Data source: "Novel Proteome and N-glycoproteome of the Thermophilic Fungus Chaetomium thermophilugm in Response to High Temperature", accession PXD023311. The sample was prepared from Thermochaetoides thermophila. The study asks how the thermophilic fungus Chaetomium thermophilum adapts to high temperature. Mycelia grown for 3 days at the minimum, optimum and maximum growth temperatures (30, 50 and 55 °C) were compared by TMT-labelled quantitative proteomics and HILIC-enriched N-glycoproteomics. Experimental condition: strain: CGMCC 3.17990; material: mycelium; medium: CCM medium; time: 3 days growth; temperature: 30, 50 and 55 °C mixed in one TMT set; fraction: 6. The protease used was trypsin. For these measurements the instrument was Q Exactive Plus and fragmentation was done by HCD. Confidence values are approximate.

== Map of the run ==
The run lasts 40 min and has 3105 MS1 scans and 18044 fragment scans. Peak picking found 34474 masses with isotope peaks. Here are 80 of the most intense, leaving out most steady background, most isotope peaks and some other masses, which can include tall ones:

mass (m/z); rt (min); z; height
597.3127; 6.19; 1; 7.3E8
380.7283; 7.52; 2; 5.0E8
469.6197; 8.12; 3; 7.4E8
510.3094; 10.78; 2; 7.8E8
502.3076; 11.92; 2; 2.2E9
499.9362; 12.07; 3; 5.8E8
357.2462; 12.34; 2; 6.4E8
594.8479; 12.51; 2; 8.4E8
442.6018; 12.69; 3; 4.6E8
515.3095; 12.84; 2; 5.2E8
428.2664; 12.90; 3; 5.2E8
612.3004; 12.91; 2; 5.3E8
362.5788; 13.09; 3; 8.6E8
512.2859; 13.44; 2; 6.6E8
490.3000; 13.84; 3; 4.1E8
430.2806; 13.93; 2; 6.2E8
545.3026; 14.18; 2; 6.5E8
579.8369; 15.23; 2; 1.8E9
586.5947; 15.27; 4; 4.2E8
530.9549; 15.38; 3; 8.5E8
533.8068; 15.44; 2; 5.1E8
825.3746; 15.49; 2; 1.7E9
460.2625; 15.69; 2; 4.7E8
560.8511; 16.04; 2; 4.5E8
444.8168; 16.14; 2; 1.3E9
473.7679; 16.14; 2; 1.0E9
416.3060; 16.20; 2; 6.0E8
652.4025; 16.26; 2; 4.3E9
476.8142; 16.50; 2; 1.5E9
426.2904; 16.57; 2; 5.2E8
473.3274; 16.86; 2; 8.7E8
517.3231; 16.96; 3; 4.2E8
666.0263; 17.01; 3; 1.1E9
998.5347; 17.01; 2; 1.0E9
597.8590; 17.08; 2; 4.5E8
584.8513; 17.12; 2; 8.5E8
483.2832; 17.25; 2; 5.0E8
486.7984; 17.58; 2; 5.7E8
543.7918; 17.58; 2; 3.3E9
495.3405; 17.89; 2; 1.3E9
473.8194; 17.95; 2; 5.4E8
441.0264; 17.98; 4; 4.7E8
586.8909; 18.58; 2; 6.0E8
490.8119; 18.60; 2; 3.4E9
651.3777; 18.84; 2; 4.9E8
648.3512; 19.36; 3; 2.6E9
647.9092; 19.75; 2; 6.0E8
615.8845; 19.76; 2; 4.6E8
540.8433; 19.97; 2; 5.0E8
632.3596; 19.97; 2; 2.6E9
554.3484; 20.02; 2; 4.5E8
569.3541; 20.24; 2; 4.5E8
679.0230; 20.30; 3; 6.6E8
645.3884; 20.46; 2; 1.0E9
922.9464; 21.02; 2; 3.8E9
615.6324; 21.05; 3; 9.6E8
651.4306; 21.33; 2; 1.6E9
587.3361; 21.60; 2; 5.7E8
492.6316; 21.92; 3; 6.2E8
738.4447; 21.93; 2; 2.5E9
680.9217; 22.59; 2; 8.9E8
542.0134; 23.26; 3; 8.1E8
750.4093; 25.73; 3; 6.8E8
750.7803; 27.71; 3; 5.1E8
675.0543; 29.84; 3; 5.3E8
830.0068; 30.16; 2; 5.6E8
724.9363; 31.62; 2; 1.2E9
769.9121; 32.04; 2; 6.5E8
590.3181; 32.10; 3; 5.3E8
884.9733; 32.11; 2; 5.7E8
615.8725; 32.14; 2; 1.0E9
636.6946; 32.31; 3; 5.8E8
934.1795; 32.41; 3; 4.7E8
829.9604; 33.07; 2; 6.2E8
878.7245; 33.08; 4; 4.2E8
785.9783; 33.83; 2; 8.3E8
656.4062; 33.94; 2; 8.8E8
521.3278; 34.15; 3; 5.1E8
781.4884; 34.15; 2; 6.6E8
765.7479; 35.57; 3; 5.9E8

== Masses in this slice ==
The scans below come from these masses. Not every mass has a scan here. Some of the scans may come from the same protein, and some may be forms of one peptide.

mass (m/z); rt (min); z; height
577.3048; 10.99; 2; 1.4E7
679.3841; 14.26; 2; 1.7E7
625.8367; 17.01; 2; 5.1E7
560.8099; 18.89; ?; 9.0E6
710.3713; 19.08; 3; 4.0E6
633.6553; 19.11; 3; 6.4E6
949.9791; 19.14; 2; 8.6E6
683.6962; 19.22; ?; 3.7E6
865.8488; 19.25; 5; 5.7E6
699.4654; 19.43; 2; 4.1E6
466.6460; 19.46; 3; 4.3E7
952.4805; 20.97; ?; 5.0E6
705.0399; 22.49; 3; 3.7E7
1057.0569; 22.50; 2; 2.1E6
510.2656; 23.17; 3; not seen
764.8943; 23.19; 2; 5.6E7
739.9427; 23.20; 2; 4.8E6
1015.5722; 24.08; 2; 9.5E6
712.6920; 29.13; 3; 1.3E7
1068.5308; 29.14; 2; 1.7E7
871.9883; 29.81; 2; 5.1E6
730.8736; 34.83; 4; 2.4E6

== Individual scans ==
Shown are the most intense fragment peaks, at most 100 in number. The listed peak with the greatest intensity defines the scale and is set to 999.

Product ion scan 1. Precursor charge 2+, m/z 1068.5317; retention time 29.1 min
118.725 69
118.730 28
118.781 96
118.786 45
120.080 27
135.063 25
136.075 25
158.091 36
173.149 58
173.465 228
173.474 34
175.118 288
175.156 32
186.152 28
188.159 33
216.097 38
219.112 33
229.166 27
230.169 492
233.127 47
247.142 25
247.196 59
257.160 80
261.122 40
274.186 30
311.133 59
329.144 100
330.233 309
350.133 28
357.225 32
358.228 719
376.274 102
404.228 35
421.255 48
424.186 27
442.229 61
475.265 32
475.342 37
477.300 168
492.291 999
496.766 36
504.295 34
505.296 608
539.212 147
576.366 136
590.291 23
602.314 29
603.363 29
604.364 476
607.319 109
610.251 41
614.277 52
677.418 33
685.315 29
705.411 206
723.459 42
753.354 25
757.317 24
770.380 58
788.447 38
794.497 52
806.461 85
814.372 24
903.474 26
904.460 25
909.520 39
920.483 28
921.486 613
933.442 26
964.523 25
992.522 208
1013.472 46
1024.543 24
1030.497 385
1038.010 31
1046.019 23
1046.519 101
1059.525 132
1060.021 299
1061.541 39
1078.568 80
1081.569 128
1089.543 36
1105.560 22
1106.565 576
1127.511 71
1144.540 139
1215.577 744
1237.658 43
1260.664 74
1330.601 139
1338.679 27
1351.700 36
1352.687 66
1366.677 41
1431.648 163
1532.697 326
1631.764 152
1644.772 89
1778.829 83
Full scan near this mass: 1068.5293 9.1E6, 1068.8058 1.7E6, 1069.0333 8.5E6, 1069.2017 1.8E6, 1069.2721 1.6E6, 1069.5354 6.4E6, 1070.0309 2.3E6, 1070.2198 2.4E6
Assigned peaks:
y1 +R 175.118
y2 +V 274.186
y3 +F 421.255
y4 +A 492.291
y5 +D 607.319
y6 +Y 770.380
y7 +Y 933.442
y8 +P 1030.497
y9 +N 1144.540
y10 +A 1215.577
y11 +D 1330.601
y12 +T 1431.648
y13 +T 1532.697
y14 +V 1631.764
y15 +F 1778.829
b1 +(tmt)-Q 358.228
b2 +F 505.296
b3 +V 604.364
b4 +T 705.411
b5 +T 806.461
b6 +D 921.486
b7 +A 992.522
b8 +N 1106.565
b10 +PY 1366.677
b12 +YD 1644.772
y1-NH3 158.091
y2-NH3 257.160
y3-NH3 404.228
y4-NH3 475.265
y5-NH3 590.291
y6-NH3 753.354
y8-NH3 1013.472
y9-NH3 1127.511
b5-H2O 788.447
b6-H2O 903.474
b6-NH3 904.460
b8-NH3 1089.543
a1 330.233
a2 477.300
a3 576.366
a4 677.418
a7 964.523
a8 1078.568
a10 1338.679
precursor-H2O^2 1059.525
precursor-NH3^2 1060.021
internal AF 219.112
internal PY-CO 233.127
internal FV 247.142
internal PY 261.122
internal YDA 350.133
internal PYY 424.186
internal PYYD 539.212
internal PYYDA 610.251
internal PYYDAF 757.317
imm. F 120.080
imm. Y 136.075
intact tag 230.169
Candidates: {"(tmt)-QFVTTDANPYYDAFVR": 0.99}
Protein: leucine--tRNA ligase (CTHT_0015400, G0S1Z5, Chaetomium thermophilum)

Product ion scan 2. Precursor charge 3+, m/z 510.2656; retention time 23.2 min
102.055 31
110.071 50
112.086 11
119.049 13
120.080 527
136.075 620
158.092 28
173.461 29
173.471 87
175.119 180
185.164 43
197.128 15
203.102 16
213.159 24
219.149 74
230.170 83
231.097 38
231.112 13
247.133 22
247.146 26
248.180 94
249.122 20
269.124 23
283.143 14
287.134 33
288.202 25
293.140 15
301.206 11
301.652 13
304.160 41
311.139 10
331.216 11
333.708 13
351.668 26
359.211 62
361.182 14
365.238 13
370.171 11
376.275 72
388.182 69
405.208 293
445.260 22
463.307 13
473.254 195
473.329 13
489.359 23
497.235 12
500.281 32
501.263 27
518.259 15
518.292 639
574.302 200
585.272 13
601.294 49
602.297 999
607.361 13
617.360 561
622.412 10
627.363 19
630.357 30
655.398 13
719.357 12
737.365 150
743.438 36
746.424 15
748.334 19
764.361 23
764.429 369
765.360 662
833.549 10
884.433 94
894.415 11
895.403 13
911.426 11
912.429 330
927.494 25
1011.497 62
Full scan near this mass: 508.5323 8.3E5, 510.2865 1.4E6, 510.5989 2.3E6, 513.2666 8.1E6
Assigned peaks:
y1 +R 175.119
y2 +E 304.160
y3 +T 405.208
y4 +I 518.292
y5 +V 617.360
y6 +F 764.429
y7 +Y 927.494
b1 +(tmt)-E 359.211
b2 +N 473.254
b3 +E 602.297
b4 +Y 765.360
b5 +F 912.429
b6 +V 1011.497
y1-NH3 158.092
y2-NH3 287.134
y3-NH3 388.182
y4-H2O 500.281
y4-NH3 501.263
y6-H2O 746.424
b3-NH3 585.272
b4-NH3 748.334
b5-H2O 894.415
b5-NH3 895.403
a1 331.216
a2 445.260
a3 574.302
a4 737.365
a5 884.433
internal VI-CO 185.164
internal TE-CO 203.102
internal VI 213.159
internal FV-CO 219.149
internal TE 231.097
internal FV 247.146
internal YF-CO 283.143
internal YF 311.139
imm. E 102.055
imm. R-NH3 112.086
imm. F 120.080
imm. Y 136.075
intact tag 230.170
Candidates: {"(tmt)-ENEYFVITER": 0.99}
Protein: leucine--tRNA ligase (CTHT_0015400, G0S1Z5, Chaetomium thermophilum)

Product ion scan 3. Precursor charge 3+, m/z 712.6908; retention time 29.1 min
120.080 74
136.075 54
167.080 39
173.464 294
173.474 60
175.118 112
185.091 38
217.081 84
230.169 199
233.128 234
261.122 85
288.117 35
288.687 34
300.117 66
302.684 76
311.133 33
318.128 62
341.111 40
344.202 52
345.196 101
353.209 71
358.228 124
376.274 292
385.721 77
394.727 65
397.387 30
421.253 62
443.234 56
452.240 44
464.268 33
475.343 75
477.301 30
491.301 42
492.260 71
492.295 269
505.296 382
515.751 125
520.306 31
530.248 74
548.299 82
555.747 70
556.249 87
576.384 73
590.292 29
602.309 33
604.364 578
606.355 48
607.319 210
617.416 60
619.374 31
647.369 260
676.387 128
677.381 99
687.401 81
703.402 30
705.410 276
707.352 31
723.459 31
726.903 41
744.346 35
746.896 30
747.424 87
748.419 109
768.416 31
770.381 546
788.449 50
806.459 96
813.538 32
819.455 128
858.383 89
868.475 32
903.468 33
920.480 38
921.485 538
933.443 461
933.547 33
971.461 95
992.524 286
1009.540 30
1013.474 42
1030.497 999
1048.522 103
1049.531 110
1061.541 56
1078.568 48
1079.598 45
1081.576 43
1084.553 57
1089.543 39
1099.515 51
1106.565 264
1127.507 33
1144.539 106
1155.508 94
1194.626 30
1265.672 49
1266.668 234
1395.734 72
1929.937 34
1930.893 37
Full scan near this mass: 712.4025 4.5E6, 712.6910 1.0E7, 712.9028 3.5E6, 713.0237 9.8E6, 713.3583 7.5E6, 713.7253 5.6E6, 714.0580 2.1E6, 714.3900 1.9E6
Same neutral mass as scan 1, in a different charge state and at about the same time. The peaks in common include that scan's y1, y3, y4, y5, y6, y7, y8 and y9.
Assigned peaks:
y1 +R 175.118
y3 +FV 421.253
y4 +A 492.295
y5 +D 607.319
y6 +Y 770.381
y7 +Y 933.443
y8 +P 1030.497
y8^2 515.751
y9 +N 1144.539
b1 +(tmt)-Q 358.228
b2 +F 505.296
b3 +V 604.364
b4 +T 705.410
b5 +T 806.459
b6 +D 921.485
b7 +A 992.524
b8 +N 1106.565
y5-NH3 590.292
y8-NH3 1013.474
y9-NH3 1127.507
b4-H2O 687.401
b5-H2O 788.449
b6-H2O 903.468
b8-NH3 1089.543
a2 477.301
a8 1078.568
internal TD 217.081
internal PY-CO 233.128
internal PY 261.122
internal TDA 288.117
internal TTD-H2O 300.117
internal TTD 318.128
imm. F 120.080
imm. Y 136.075
intact tag 230.169
Candidates: {"(tmt)-QFVTTDANPYYDAFVR": 0.99}
Protein: leucine--tRNA ligase (CTHT_0015400, G0S1Z5, Chaetomium thermophilum)
Apparently also in the isolation window: (tmt)-DFIAAWDK(tmt) (2+), giving y1 376.274, y2 491.301, b2 492.260, b4 676.387, y3 677.381, b5 747.424, y4 748.419, y5 819.455, b7 1048.522, y7 1079.598

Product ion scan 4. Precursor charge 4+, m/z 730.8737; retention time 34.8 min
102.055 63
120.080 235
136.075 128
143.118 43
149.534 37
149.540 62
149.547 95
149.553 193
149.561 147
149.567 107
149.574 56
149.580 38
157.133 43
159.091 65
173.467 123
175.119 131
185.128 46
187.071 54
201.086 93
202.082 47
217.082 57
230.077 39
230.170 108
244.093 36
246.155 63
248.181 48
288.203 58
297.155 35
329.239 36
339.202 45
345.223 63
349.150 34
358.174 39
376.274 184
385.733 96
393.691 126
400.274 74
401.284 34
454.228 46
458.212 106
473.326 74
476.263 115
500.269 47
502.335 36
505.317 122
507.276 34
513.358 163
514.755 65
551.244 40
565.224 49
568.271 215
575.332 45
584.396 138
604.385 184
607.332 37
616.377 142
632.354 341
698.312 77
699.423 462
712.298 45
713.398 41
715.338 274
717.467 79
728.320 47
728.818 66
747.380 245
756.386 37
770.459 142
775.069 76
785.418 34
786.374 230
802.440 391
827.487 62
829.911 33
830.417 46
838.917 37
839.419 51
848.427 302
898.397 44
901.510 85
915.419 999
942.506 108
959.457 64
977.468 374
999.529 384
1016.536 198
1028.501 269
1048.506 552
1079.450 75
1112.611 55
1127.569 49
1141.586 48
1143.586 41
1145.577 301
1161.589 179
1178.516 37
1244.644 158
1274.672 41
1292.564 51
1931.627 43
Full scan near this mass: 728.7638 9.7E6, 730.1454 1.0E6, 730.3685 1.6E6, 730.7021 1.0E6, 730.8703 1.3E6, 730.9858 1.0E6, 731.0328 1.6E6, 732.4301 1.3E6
Assigned peaks:
y1 +R 175.119
y2 +L 288.203
y3 +I 401.284
y4 +T 502.335
y5 +N 616.377
y7 +AD 802.440
y8 +V 901.510
y9 +D 1016.536
y10 +E 1145.577
y11 +V 1244.644
b1 +(tmt)-V 329.239
b2 +A 400.274
b3 +L 513.358
b4 +A 584.396
b5 +D 699.423
b6 +A 770.459
b7 +G 827.487
b8 +D 942.506
b9 +G 999.529
b10 +I 1112.611
y6-H2O 713.398
y7-NH3 785.418
y10-H2O 1127.569
internal GDG 230.077
internal DAG 244.093
internal SNF 349.150
imm. E 102.055
imm. F 120.080
intact tag 230.170
Candidates: {"(tmt)-VALADAGDGITDSNFVEDVADNTILR": 0.99}
Protein: leucine--tRNA ligase (CTHT_0015400, G0S1Z5, Chaetomium thermophilum)

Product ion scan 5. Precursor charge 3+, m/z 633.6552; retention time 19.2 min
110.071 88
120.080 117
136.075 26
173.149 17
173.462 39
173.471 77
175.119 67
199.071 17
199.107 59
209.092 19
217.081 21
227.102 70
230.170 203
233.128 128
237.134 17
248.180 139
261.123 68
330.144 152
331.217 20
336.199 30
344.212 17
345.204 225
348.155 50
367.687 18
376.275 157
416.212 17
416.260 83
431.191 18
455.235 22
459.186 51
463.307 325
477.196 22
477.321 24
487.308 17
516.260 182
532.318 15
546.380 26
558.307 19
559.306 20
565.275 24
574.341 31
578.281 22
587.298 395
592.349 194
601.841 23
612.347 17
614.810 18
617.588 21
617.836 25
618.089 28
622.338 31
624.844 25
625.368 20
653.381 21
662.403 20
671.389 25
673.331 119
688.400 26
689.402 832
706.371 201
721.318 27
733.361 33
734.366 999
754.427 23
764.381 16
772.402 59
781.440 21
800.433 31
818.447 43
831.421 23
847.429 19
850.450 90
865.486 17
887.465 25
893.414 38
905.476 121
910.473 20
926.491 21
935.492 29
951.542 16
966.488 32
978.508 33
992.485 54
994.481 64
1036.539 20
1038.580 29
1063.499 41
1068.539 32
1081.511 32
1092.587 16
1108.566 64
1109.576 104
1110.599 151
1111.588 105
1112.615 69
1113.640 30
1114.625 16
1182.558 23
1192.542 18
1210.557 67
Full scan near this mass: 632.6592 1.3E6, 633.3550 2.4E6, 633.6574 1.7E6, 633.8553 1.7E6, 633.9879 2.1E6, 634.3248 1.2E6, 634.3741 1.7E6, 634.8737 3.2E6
Assigned peaks:
y1 +K(tmt) 376.275
y2 +S 463.307
y3 +E 592.349
y4 +P 689.402
y4^2 345.204
y5 +E 818.447
y6 +S 905.476
y7 +Y 1068.539
b1 +(tmt)-N 344.212
b3 +GD 516.260
b4 +A 587.298
b5 +F 734.366
b6 +P 831.421
b7 +Y 994.481
b8 +S 1081.511
b9 +E 1210.557
y3-H2O 574.341
y4-H2O 671.389
y4-H2O^2 336.199
y5-H2O 800.433
y6-H2O 887.465
b8-H2O 1063.499
b9-H2O 1192.542
a4 559.306
a5 706.371
a7 966.488
a9 1182.558
internal SE-H2O 199.071
internal EP-CO 199.107
internal EP-H2O 209.092
internal SE 217.081
internal EP 227.102
internal PY-CO 233.128
internal PY 261.123
internal PYS-H2O 330.144
internal PYS 348.155
internal DAFP 431.191
internal PYSE 477.196
imm. F 120.080
imm. Y 136.075
intact tag 230.170
Candidates: {"(tmt)-NGDAFPYSEPESK(tmt)": 0.99}
Protein: leucine--tRNA ligase (CTHT_0015400, G0S1Z5, Chaetomium thermophilum)

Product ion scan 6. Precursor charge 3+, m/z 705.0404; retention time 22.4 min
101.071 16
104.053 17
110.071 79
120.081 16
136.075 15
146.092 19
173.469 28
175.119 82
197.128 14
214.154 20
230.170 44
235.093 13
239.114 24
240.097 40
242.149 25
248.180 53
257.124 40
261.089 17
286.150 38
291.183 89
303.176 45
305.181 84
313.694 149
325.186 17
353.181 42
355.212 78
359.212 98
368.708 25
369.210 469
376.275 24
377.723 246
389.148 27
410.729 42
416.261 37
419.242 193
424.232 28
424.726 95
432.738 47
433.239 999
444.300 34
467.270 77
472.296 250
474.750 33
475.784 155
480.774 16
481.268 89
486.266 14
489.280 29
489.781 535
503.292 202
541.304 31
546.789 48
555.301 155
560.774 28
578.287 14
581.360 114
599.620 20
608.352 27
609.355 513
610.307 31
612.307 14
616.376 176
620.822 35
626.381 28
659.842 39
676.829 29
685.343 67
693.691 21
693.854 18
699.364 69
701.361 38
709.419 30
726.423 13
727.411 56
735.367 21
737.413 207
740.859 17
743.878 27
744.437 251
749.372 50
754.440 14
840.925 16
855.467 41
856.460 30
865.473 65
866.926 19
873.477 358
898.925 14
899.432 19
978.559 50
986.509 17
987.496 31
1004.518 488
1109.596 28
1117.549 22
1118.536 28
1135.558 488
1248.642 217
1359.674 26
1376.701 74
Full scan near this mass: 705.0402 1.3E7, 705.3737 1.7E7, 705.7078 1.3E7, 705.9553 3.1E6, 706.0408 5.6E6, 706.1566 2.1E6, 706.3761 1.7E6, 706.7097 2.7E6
Assigned peaks:
y1 +R 175.119
y2 +Q 303.176
y3 +I 416.261
y4 +S 503.292
y5 +L 616.376
y6 +Q 744.437
y7 +E 873.477
y8 +M 1004.518
y9 +M 1135.558
y10 +L 1248.642
y11 +Q 1376.701
b1 +(tmt)-E 359.212
b2 +L 472.296
b3 +H 609.355
b3^2 305.181
b4 +Q 737.413
b4^2 369.210
b5 +Q 865.473
b5^2 433.239
b6 +L 978.559
b6^2 489.781
b7 +M 1109.596
b7^2 555.301
b8^2 +M 620.822
b9^2 +E 685.343
b10^2 +Q 749.372
y2-NH3 286.150
y4-NH3 486.266
y6-H2O 726.423
y6-NH3 727.411
y7-H2O 855.467
y8-H2O 986.509
y8-NH3 987.496
y9-H2O 1117.549
y9-NH3 1118.536
y11-NH3 1359.674
y12-H2O^2 743.878
b5-H2O^2 424.232
b5-NH3^2 424.726
b6-H2O^2 480.774
b6-NH3^2 481.268
b7-NH3^2 546.789
b8-NH3^2 612.307
b9-NH3^2 676.829
b10-NH3^2 740.859
a2 444.300
a3 581.360
a4 709.419
precursor-NH3^3 699.364
internal QL-CO 214.154
internal QL 242.149
internal QQ 257.124
internal ME 261.089
internal MEQ 389.148
imm. Q 101.071
imm. M 104.053
imm. H 110.071
intact tag 230.170
Candidates: {"(tmt)-ELHQQLMMEQLSIQR": 0.99}
Protein: Putative SCP160 protein (CTHT_0044100, G0S906, Chaetomium thermophilum)

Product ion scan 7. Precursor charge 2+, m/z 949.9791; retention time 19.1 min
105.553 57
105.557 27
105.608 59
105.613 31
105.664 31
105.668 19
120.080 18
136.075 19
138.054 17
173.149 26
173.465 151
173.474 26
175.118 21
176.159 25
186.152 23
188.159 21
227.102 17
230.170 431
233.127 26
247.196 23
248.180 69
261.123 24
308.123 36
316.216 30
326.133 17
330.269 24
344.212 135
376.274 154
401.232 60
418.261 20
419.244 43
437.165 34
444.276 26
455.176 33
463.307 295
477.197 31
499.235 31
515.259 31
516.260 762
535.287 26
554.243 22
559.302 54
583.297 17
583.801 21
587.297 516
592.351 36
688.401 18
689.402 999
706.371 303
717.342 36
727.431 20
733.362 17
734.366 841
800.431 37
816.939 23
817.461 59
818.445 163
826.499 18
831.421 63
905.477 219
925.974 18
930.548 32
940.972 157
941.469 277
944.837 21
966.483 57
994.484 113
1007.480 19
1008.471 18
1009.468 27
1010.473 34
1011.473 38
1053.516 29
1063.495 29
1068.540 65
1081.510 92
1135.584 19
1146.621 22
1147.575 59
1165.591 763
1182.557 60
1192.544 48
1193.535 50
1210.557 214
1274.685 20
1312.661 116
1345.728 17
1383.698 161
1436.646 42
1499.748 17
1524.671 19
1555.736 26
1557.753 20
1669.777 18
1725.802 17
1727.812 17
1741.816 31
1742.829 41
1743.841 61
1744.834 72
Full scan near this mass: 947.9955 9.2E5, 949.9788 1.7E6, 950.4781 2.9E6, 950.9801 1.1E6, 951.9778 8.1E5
Same neutral mass as scan 5, at another charge and at about the same time. Recurring here: that scan's b9, y1, y2, y3, y4, y5, y6 and y7.
Assigned peaks:
y1 +K(tmt) 376.274
y2 +S 463.307
y3 +E 592.351
y4 +P 689.402
y5 +E 818.445
y6 +S 905.477
y7 +Y 1068.540
y8 +P 1165.591
y8^2 583.297
y9 +F 1312.661
y10 +A 1383.698
y12 +GD 1555.736
b1 +(tmt)-N 344.212
b2 +G 401.232
b3 +D 516.260
b4 +A 587.297
b5 +F 734.366
b6 +P 831.421
b7 +Y 994.484
b8 +S 1081.510
b9 +E 1210.557
b11 +PE 1436.646
y5-H2O 800.431
y8-H2O 1147.575
b3-NH3 499.235
b5-NH3 717.342
b8-H2O 1063.495
b9-H2O 1192.544
b9-NH3 1193.535
a1 316.216
a4 559.302
a5 706.371
a7 966.483
a8 1053.516
a9 1182.557
precursor-H2O^2 940.972
precursor-NH3^2 941.469
internal EP 227.102
internal PY-CO 233.127
internal PY 261.123
internal PYSE 477.197
imm. F 120.080
imm. Y 136.075
intact tag 230.170
y8^2+i 583.801
Candidates: {"(tmt)-NGDAFPYSEPESK(tmt)": 0.99}
Protein: leucine--tRNA ligase (CTHT_0015400, G0S1Z5, Chaetomium thermophilum)

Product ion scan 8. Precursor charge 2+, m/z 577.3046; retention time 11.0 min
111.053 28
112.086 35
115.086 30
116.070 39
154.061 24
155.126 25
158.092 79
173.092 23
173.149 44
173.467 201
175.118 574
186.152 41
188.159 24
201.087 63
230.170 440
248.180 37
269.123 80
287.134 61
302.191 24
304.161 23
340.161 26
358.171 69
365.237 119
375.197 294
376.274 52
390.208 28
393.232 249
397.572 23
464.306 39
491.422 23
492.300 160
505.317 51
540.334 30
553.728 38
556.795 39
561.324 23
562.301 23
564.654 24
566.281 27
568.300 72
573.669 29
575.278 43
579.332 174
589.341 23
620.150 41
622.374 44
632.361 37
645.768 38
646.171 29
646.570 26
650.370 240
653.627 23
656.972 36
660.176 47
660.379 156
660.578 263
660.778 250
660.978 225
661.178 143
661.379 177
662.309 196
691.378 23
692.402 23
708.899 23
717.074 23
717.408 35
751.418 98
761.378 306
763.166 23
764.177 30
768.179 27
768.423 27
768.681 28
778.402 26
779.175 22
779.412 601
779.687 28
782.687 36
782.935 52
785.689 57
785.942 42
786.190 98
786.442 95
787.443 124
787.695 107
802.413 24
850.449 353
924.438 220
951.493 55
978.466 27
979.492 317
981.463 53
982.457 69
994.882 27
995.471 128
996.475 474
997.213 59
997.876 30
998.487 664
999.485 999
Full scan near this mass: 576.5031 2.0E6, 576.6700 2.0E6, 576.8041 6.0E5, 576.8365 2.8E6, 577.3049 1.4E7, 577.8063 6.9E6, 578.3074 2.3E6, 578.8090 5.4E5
Assigned peaks:
y1 +R 175.118
y2 +E 304.161
y3 +A 375.197
y5 +AE 575.278
y6 +S 662.309
y7 +V 761.378
b1 +(tmt)-Y 393.232
b2 +V 492.300
b3 +S 579.332
b4 +A 650.370
b5 +E 779.412
b6 +A 850.449
b7 +E 979.492
y1-NH3 158.092
y2-NH3 287.134
y3-NH3 358.171
b3-H2O 561.324
b4-H2O 632.361
a1 365.237
a2 464.306
a4 622.374
a5 751.418
a7 951.493
precursor-H2O^2 568.300
imm. R-NH3 112.086
intact tag 230.170
Candidates: {"(tmt)-YVSAEAER": 0.99}
Protein: Large ribosomal subunit protein uL15 (CTHT_0067510, G0SGT6, Chaetomium thermophilum)

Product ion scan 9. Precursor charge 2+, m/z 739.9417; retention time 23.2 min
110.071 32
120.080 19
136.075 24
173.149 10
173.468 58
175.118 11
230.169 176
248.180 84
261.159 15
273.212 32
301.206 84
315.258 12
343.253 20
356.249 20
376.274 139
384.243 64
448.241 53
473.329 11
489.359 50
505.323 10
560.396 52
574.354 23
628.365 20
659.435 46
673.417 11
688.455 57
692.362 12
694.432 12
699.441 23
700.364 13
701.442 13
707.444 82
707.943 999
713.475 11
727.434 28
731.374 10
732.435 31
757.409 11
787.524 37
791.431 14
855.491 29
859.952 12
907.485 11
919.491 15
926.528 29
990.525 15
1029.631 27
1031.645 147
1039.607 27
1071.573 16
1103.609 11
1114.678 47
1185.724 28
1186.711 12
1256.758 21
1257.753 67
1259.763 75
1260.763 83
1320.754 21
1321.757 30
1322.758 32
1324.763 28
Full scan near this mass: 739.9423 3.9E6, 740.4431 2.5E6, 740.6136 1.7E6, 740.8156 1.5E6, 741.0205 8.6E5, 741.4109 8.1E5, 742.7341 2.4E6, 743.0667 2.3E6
Assigned peaks:
y1 +K(tmt) 376.274
y2 +L 489.359
y3 +A 560.396
y4 +Q 688.455
y5 +V 787.524
y7 +PF 1031.645
b1 +(tmt)-A 301.206
b2 +M(ox) 448.241
b4 +PF 692.362
b5 +V 791.431
b6 +Q 919.491
b7 +A 990.525
b8 +L 1103.609
y8-CH4SO 1114.678
b2-CH4SO 384.243
b4-CH4SO 628.365
b5-CH4SO 727.434
b6-CH4SO 855.491
b7-CH4SO 926.528
b8-CH4SO 1039.607
a1 273.212
precursor-CH4SO^2 707.943
imm. F 120.080
intact tag 230.169
Candidates: {"(tmt)-AM(ox)PFVQALK(tmt)": 0.99}
Protein: leucine--tRNA ligase (CTHT_0015400, G0S1Z5, Chaetomium thermophilum)

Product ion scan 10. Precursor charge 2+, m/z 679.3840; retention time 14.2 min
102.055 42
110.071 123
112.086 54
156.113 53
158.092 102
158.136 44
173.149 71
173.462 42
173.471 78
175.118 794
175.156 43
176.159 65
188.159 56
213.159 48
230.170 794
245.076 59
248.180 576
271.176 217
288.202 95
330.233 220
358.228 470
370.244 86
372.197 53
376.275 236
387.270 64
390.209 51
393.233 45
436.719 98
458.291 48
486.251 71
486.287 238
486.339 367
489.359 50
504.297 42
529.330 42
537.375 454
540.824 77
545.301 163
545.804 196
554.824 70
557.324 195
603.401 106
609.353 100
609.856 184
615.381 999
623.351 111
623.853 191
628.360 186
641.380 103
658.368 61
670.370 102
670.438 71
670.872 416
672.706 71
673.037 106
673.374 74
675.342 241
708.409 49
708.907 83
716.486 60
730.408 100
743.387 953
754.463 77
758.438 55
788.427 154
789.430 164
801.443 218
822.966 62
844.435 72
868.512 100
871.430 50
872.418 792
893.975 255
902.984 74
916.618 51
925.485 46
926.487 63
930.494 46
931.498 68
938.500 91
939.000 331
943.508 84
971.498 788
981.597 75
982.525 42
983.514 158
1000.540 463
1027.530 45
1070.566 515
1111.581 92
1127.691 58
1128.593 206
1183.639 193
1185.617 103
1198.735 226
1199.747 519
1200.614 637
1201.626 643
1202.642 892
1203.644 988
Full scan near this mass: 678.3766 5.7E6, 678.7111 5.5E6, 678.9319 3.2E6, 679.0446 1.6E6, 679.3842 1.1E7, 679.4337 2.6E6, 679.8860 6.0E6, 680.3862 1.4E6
Assigned peaks:
y1 +R 175.118
y2 +I 288.202
y3 +V 387.270
y4 +V 486.339
y5 +E 615.381
y6 +D 730.408
y7 +A 801.443
y9 +QA 1000.540
b1 +(tmt)-Q 358.228
b2 +Q 486.287
b3 +A 557.324
b4 +A 628.360
b5 +D 743.387
b7 +EV 971.498
b8 +V 1070.566
b9 +I 1183.639
y1-NH3 158.092
y2-NH3 271.176
y3-NH3 370.244
y9-H2O 982.525
y9-NH3 983.514
a1 330.233
a2 458.291
a3 529.330
a7 943.508
precursor-NH3^2 670.872
internal VI 213.159
internal DE 245.076
imm. E 102.055
imm. R-NH3 112.086
intact tag 230.170
Candidates: {"(tmt)-QQAADEVVIR": 0.99}
Protein: Putative SCP160 protein (CTHT_0044100, G0S906, Chaetomium thermophilum)

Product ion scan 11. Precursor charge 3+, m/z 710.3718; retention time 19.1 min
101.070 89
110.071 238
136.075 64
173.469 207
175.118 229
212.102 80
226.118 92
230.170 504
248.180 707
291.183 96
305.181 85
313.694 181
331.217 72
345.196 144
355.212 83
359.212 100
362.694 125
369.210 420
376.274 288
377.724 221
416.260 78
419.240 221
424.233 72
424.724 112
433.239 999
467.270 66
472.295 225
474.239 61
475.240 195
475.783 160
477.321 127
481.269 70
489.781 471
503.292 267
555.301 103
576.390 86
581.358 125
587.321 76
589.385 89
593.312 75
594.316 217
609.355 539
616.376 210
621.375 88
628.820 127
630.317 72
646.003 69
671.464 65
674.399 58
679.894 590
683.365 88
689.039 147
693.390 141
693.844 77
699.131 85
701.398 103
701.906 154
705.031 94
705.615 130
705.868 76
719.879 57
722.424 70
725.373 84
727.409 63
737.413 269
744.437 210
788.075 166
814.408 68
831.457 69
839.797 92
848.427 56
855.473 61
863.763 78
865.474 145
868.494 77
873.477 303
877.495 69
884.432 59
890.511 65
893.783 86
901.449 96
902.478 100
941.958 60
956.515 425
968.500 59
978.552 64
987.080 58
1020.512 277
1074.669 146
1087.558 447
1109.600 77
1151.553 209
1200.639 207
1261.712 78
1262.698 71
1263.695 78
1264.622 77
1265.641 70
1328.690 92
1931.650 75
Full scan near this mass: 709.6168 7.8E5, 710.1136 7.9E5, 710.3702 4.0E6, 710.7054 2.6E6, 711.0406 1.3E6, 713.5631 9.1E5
Against scan 6, this peptide measures about 15.99 Da heavier. Recurring here: that scan's b7, b7^2, y1, y3, y4, y5, y6 and y7. Moved by the same mass, divided by the ion's charge: that scan's b8^2 to 628.820, y8 to 1020.512, y9 to 1151.553.
Assigned peaks:
y1 +R 175.118
y3 +IQ 416.260
y4 +S 503.292
y5 +L 616.376
y6 +Q 744.437
y7 +E 873.477
y8 +M(ox) 1020.512
y9 +M 1151.553
b1 +(tmt)-E 359.212
b2 +L 472.295
b3 +H 609.355
b3^2 305.181
b4 +Q 737.413
b4^2 369.210
b5 +Q 865.474
b5^2 433.239
b6 +L 978.552
b6^2 489.781
b7 +M 1109.600
b7^2 555.301
b8^2 +M(ox) 628.820
y6-NH3 727.409
y7-H2O 855.473
y8-CH4SO 956.515
y9-CH4SO 1087.558
y10-CH4SO 1200.639
y11-CH4SO 1328.690
b5-H2O^2 424.233
b5-NH3^2 424.724
b6-NH3^2 481.269
b12-H2O^2 848.427
a1 331.217
a3 581.358
precursor-CH4SO^3 689.039
imm. Q 101.070
imm. H 110.071
intact tag 230.170
Candidates: {"(tmt)-ELHQQLMM(ox)EQLSIQR": 0.99}
Protein: Putative SCP160 protein (CTHT_0044100, G0S906, Chaetomium thermophilum)

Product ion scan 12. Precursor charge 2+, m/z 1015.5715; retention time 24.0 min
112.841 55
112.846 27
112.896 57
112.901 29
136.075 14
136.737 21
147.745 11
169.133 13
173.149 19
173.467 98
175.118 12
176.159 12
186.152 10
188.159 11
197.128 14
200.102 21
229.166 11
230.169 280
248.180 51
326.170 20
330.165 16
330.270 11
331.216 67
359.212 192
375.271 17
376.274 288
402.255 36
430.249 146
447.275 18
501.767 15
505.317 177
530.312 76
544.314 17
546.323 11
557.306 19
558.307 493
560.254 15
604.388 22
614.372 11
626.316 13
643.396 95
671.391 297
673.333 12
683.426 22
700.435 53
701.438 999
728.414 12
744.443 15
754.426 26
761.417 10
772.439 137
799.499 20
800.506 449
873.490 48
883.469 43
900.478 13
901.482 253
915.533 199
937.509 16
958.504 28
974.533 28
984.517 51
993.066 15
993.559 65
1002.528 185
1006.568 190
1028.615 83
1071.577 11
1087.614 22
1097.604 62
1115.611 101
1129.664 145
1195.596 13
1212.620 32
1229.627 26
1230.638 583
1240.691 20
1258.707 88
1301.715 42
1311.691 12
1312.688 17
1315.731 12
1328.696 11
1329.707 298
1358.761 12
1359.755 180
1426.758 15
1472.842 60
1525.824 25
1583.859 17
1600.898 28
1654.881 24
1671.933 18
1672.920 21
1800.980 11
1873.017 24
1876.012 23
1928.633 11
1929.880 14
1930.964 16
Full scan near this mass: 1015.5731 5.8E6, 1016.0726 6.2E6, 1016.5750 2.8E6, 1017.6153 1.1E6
Assigned peaks:
y1 +K(tmt) 376.274
y2 +E 505.317
y3 +V 604.388
y4 +P 701.438
y5 +V 800.506
y6 +D 915.533
y7 +I 1028.615
y8 +T 1129.664
y9 +E 1258.707
y10 +T 1359.755
y11 +I 1472.842
y12 +Q 1600.898
y13 +A 1671.933
b1 +(tmt)-E 359.212
b2 +A 430.249
b3 +Q 558.307
b4 +I 671.391
b5 +T 772.439
b6 +E 901.482
b7 +T 1002.528
b8 +I 1115.611
b9 +D 1230.638
b10 +V 1329.707
b11 +P 1426.758
b12 +V 1525.824
b13 +E 1654.881
y4-H2O 683.426
y9-H2O 1240.691
y11-NH3^2 728.414
y12-NH3 1583.859
b5-H2O 754.426
b6-H2O 883.469
b7-H2O 984.517
b8-H2O 1097.604
b9-H2O 1212.620
b10-H2O 1311.691
b10-NH3 1312.688
a1 331.216
a2 402.255
a3 530.312
a4 643.396
a5 744.443
a6 873.490
a7 974.533
a8 1087.614
a10 1301.715
precursor-H2O^2 1006.568
internal VP-CO 169.133
internal VP 197.128
internal AQ 200.102
internal PVE 326.170
internal TID 330.165
intact tag 230.169
Candidates: {"(tmt)-EAQITETIDVPVEK(tmt)": 0.99}
Protein: Putative SCP160 protein (CTHT_0044100, G0S906, Chaetomium thermophilum)

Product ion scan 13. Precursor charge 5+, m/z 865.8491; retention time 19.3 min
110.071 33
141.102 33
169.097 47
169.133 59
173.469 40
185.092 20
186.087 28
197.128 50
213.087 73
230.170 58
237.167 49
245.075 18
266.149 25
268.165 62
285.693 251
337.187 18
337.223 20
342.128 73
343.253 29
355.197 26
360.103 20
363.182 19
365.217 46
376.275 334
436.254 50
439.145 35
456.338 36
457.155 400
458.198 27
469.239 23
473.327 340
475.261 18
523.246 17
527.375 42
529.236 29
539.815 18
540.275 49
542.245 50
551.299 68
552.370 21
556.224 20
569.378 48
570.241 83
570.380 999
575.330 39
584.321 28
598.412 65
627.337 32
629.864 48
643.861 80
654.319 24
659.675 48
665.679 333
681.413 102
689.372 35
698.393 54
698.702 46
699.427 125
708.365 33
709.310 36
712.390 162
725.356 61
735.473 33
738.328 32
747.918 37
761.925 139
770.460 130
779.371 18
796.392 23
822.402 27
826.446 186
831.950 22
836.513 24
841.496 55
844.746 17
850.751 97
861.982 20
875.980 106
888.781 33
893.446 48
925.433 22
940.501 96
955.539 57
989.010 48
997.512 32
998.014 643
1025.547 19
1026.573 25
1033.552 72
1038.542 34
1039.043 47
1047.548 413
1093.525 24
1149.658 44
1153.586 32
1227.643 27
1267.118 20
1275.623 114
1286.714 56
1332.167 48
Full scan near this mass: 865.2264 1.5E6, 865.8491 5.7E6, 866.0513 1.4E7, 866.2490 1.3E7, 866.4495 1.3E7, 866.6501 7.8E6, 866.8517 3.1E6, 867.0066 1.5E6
Assigned peaks:
y1 +K(tmt) 376.275
y2 +P 473.327
y2^2 237.167
y3 +P 570.380
y3^2 285.693
y4 +E 699.427
y5 +A 770.460
y6 +A 841.496
y7 +N 955.539
y8 +A 1026.573
y10 +SN 1227.643
y15^2 831.950
b1 +(tmt)-L 343.253
b2 +L 456.338
b3 +A 527.375
b4 +A 598.412
b5 +H 735.473
b6 +T 836.513
b8^2 +QN 539.815
b9 +A 1149.658
b9^2 575.330
b10 +H 1286.714
b10^2 643.861
b11^2 +H 712.390
b11^3 475.261
b12^2 +V 761.925
b13^2 +E 826.446
b13^3 551.299
b14^2 +V 875.980
b14^3 584.321
b15^2 +E 940.501
b15^3 627.337
b16^2 +D 998.014
b16^3 665.679
b17^2 +V 1047.548
b17^3 698.702
b19^2 +PD 1153.586
b21^2 +ED 1275.623
b21^3 850.751
b22^2 +L 1332.167
y3-H2O 552.370
y4-H2O 681.413
b16-H2O^2 989.010
b17-H2O^2 1038.542
b17-NH3^2 1039.043
b21-NH3^2 1267.118
internal PA-CO 141.102
internal PA 169.097
internal VP-CO 169.133
internal PD-CO 185.092
internal NA 186.087
internal VP 197.128
internal PD 213.087
internal ED 245.075
internal PAP 266.149
internal APV 268.165
internal PDE 342.128
internal PVAS 355.197
internal DED 360.103
internal PAPV 365.217
internal PAPVA 436.254
internal PDED 457.155
internal PVASN 469.239
internal PVASNA 540.275
internal PDEDL 570.241
imm. H 110.071
intact tag 230.170
Candidates: {"(tmt)-LLAAHTQNAHHVEVEDVPDEDLPAPVASNANAAEPPK(tmt)": 0.99}
Protein: Putative SCP160 protein (CTHT_0044100, G0S906, Chaetomium thermophilum)

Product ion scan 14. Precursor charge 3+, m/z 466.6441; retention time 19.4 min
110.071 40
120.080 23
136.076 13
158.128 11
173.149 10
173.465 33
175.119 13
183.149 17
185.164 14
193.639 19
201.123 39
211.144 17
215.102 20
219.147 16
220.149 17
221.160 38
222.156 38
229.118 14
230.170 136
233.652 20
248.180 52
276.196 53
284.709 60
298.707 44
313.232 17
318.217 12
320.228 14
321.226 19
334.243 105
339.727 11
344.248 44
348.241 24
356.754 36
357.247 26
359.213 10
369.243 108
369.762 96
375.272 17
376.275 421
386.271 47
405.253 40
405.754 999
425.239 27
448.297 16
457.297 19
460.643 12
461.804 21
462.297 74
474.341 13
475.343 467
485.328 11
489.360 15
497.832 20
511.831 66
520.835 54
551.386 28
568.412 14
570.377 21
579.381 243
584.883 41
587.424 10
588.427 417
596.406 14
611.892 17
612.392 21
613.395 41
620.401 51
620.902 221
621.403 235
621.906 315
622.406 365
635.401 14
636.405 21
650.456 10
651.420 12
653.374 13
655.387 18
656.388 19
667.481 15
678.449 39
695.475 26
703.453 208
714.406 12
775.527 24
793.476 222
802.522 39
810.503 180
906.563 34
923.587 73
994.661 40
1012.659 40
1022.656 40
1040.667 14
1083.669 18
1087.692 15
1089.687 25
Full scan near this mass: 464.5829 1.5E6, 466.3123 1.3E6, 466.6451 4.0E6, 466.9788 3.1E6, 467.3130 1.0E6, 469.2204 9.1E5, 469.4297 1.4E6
Assigned peaks:
y1 +K(tmt) 376.275
y2 +V 475.343
y3 +I 588.427
y4 +D 703.453
y5 +V 802.522
y7 +PL 1012.659
b1 +(tmt)-R 386.271
b1^2 193.639
b3 +PL 596.406
b3^2 298.707
b4 +V 695.475
b4^2 348.241
b5 +D 810.503
b5^2 405.754
b6 +I 923.587
b6^2 462.297
b7 +V 1022.656
b7^2 511.831
y7-H2O^2 497.832
b2-NH3^2 233.652
b3-NH3 579.381
b4-NH3 678.449
b4-NH3^2 339.727
b5-NH3 793.476
b6-NH3 906.563
a3 568.412
a4 667.481
a7 994.661
precursor-H2O^3 460.643
internal PL-CO 183.149
internal DI-CO 201.123
internal PL 211.144
internal VD 215.102
internal DI 229.118
internal PLVD 425.239
intact tag 230.170
Candidates: {"(tmt)-RPLVDIVK(tmt)": 0.99}
Protein: Putative SCP160 protein (CTHT_0044100, G0S906, Chaetomium thermophilum)

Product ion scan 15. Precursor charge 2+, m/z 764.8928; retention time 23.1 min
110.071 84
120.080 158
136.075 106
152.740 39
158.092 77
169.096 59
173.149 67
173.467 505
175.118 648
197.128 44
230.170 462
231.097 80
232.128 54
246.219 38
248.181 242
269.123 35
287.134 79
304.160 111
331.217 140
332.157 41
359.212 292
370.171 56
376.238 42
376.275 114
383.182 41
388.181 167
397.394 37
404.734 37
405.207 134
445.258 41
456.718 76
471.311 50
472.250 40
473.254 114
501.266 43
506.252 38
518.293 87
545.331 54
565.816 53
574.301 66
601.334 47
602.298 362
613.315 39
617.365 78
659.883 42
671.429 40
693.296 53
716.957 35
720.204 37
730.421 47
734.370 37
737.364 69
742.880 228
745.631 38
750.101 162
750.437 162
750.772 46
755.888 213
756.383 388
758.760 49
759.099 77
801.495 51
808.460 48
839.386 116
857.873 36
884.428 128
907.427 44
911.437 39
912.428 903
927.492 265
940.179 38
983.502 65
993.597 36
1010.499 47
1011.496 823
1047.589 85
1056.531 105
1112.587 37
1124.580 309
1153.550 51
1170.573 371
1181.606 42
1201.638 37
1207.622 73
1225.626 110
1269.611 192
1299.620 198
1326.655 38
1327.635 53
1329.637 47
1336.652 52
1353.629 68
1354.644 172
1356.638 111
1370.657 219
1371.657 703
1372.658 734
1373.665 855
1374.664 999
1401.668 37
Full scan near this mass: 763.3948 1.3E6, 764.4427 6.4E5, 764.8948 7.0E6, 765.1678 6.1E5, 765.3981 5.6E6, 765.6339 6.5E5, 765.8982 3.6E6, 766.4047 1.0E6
Same neutral mass as scan 2, in a different charge state and at about the same time. Shared peaks include that scan's b5, b6, y1, y2, y3, y4, y5 and y7.
Assigned peaks:
y1 +R 175.118
y2 +E 304.160
y3 +T 405.207
y4 +I 518.293
y5 +V 617.365
y7 +YF 927.492
y8 +E 1056.531
y9 +N 1170.573
b1 +(tmt)-E 359.212
b2 +N 473.254
b3 +E 602.298
b5 +YF 912.428
b6 +V 1011.496
b7 +I 1124.580
b8 +T 1225.626
y1-NH3 158.092
y2-NH3 287.134
y3-NH3 388.181
y4-NH3 501.266
y9-NH3 1153.550
b8-H2O 1207.622
b9-H2O 1336.652
a1 331.217
a2 445.258
a3 574.301
a5 884.428
a6 983.502
precursor-H2O^2 755.888
precursor-NH3^2 756.383
internal TE 231.097
imm. F 120.080
imm. Y 136.075
intact tag 230.170
Candidates: {"(tmt)-ENEYFVITER": 0.99}
Protein: leucine--tRNA ligase (CTHT_0015400, G0S1Z5, Chaetomium thermophilum)

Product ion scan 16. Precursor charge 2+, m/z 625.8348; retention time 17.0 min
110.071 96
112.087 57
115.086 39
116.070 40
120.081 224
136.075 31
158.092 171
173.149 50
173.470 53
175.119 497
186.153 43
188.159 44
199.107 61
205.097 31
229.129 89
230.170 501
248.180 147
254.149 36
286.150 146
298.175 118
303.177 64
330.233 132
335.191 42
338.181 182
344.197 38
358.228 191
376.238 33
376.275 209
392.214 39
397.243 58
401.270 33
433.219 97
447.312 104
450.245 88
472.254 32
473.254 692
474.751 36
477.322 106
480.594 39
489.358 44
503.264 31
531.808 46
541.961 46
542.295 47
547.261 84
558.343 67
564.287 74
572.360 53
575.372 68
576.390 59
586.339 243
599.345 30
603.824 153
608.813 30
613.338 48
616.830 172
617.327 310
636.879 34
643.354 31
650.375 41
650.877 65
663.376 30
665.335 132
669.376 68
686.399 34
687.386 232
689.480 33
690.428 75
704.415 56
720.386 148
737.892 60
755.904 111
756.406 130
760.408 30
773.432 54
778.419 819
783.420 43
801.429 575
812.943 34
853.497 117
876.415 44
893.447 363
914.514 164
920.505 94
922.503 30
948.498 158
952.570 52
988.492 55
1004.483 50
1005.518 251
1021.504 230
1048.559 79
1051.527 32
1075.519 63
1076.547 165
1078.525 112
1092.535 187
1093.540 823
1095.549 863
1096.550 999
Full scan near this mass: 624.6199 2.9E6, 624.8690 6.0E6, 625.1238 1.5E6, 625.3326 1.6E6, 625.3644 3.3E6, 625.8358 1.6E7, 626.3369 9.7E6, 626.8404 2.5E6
Assigned peaks:
y1 +R 175.119
y3 +GA 303.177
y4 +F 450.245
y5 +N 564.287
y6 +T 665.335
y7 +L 778.419
y8 +D 893.447
b1 +(tmt)-Q 358.228
b2 +D 473.254
b3 +L 586.339
b4 +T 687.386
b5 +N 801.429
b6 +F 948.498
b7 +G 1005.518
b8 +A 1076.547
y1-NH3 158.092
y2-NH3 229.129
y3-NH3 286.150
y4-NH3 433.219
y5-NH3 547.261
y7-H2O 760.408
y8-NH3 876.415
b4-H2O 669.376
b5-H2O 783.420
b7-NH3 988.492
a1 330.233
a3 558.343
a5 773.432
a6 920.505
a8 1048.559
precursor-H2O^2 616.830
precursor-NH3^2 617.327
internal FG 205.097
imm. R-NH3 112.087
imm. F 120.081
intact tag 230.170
Candidates: {"(tmt)-QDLTNFGAR": 0.99}
Protein: leucine--tRNA ligase (CTHT_0015400, G0S1Z5, Chaetomium thermophilum)

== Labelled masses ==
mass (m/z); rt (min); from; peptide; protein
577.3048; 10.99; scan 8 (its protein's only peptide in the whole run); (tmt)-YVSAEAER; Large ribosomal subunit protein uL15 (G0SGT6) (rests on one peptide)
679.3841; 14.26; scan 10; (tmt)-QQAADEVVIR; Putative SCP160 protein (G0S906)
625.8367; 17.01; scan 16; (tmt)-QDLTNFGAR; leucine--tRNA ligase (G0S1Z5)
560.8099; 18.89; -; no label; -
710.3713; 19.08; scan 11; (tmt)-ELHQQLMM(ox)EQLSIQR; Putative SCP160 protein (G0S906)
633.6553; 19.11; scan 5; (tmt)-NGDAFPYSEPESK(tmt); leucine--tRNA ligase (G0S1Z5)
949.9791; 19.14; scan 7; (tmt)-NGDAFPYSEPESK(tmt); leucine--tRNA ligase (G0S1Z5)
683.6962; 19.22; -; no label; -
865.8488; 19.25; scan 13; (tmt)-LLAAHTQNAHHVEVEDVPDEDLPAPVASNANAAEPPK(tmt); Putative SCP160 protein (G0S906)
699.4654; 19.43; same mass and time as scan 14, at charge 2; (tmt)-RPLVDIVK(tmt); Putative SCP160 protein (G0S906)
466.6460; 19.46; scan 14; (tmt)-RPLVDIVK(tmt); Putative SCP160 protein (G0S906)
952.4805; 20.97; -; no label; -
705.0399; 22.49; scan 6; (tmt)-ELHQQLMMEQLSIQR; Putative SCP160 protein (G0S906)
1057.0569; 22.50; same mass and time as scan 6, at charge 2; (tmt)-ELHQQLMMEQLSIQR; Putative SCP160 protein (G0S906)
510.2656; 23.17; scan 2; (tmt)-ENEYFVITER; leucine--tRNA ligase (G0S1Z5)
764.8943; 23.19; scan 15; (tmt)-ENEYFVITER; leucine--tRNA ligase (G0S1Z5)
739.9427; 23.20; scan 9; (tmt)-AM(ox)PFVQALK(tmt); leucine--tRNA ligase (G0S1Z5)
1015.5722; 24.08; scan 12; (tmt)-EAQITETIDVPVEK(tmt); Putative SCP160 protein (G0S906)
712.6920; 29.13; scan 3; (tmt)-QFVTTDANPYYDAFVR; leucine--tRNA ligase (G0S1Z5)
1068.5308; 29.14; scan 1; (tmt)-QFVTTDANPYYDAFVR; leucine--tRNA ligase (G0S1Z5)
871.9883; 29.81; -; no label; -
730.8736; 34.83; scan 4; (tmt)-VALADAGDGITDSNFVEDVADNTILR; leucine--tRNA ligase (G0S1Z5)

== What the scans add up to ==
- Scans 1, 2, 3, 4, 5, 7, 9, 15 and 16: 6 peptides of leucine--tRNA ligase (CTHT_0015400, G0S1Z5, Chaetomium thermophilum). These scans cover residues 221-229, 235-250, 356-365, 532-544, 778-803 and 1026-1034 of its 1121 residues.
- Scans 6, 10, 11, 12, 13 and 14: 5 peptides of Putative SCP160 protein (CTHT_0044100, G0S906, Chaetomium thermophilum). These scans cover residues 16-52, 157-164, 377-391, 827-836 and 1012-1025 of its 1279 residues.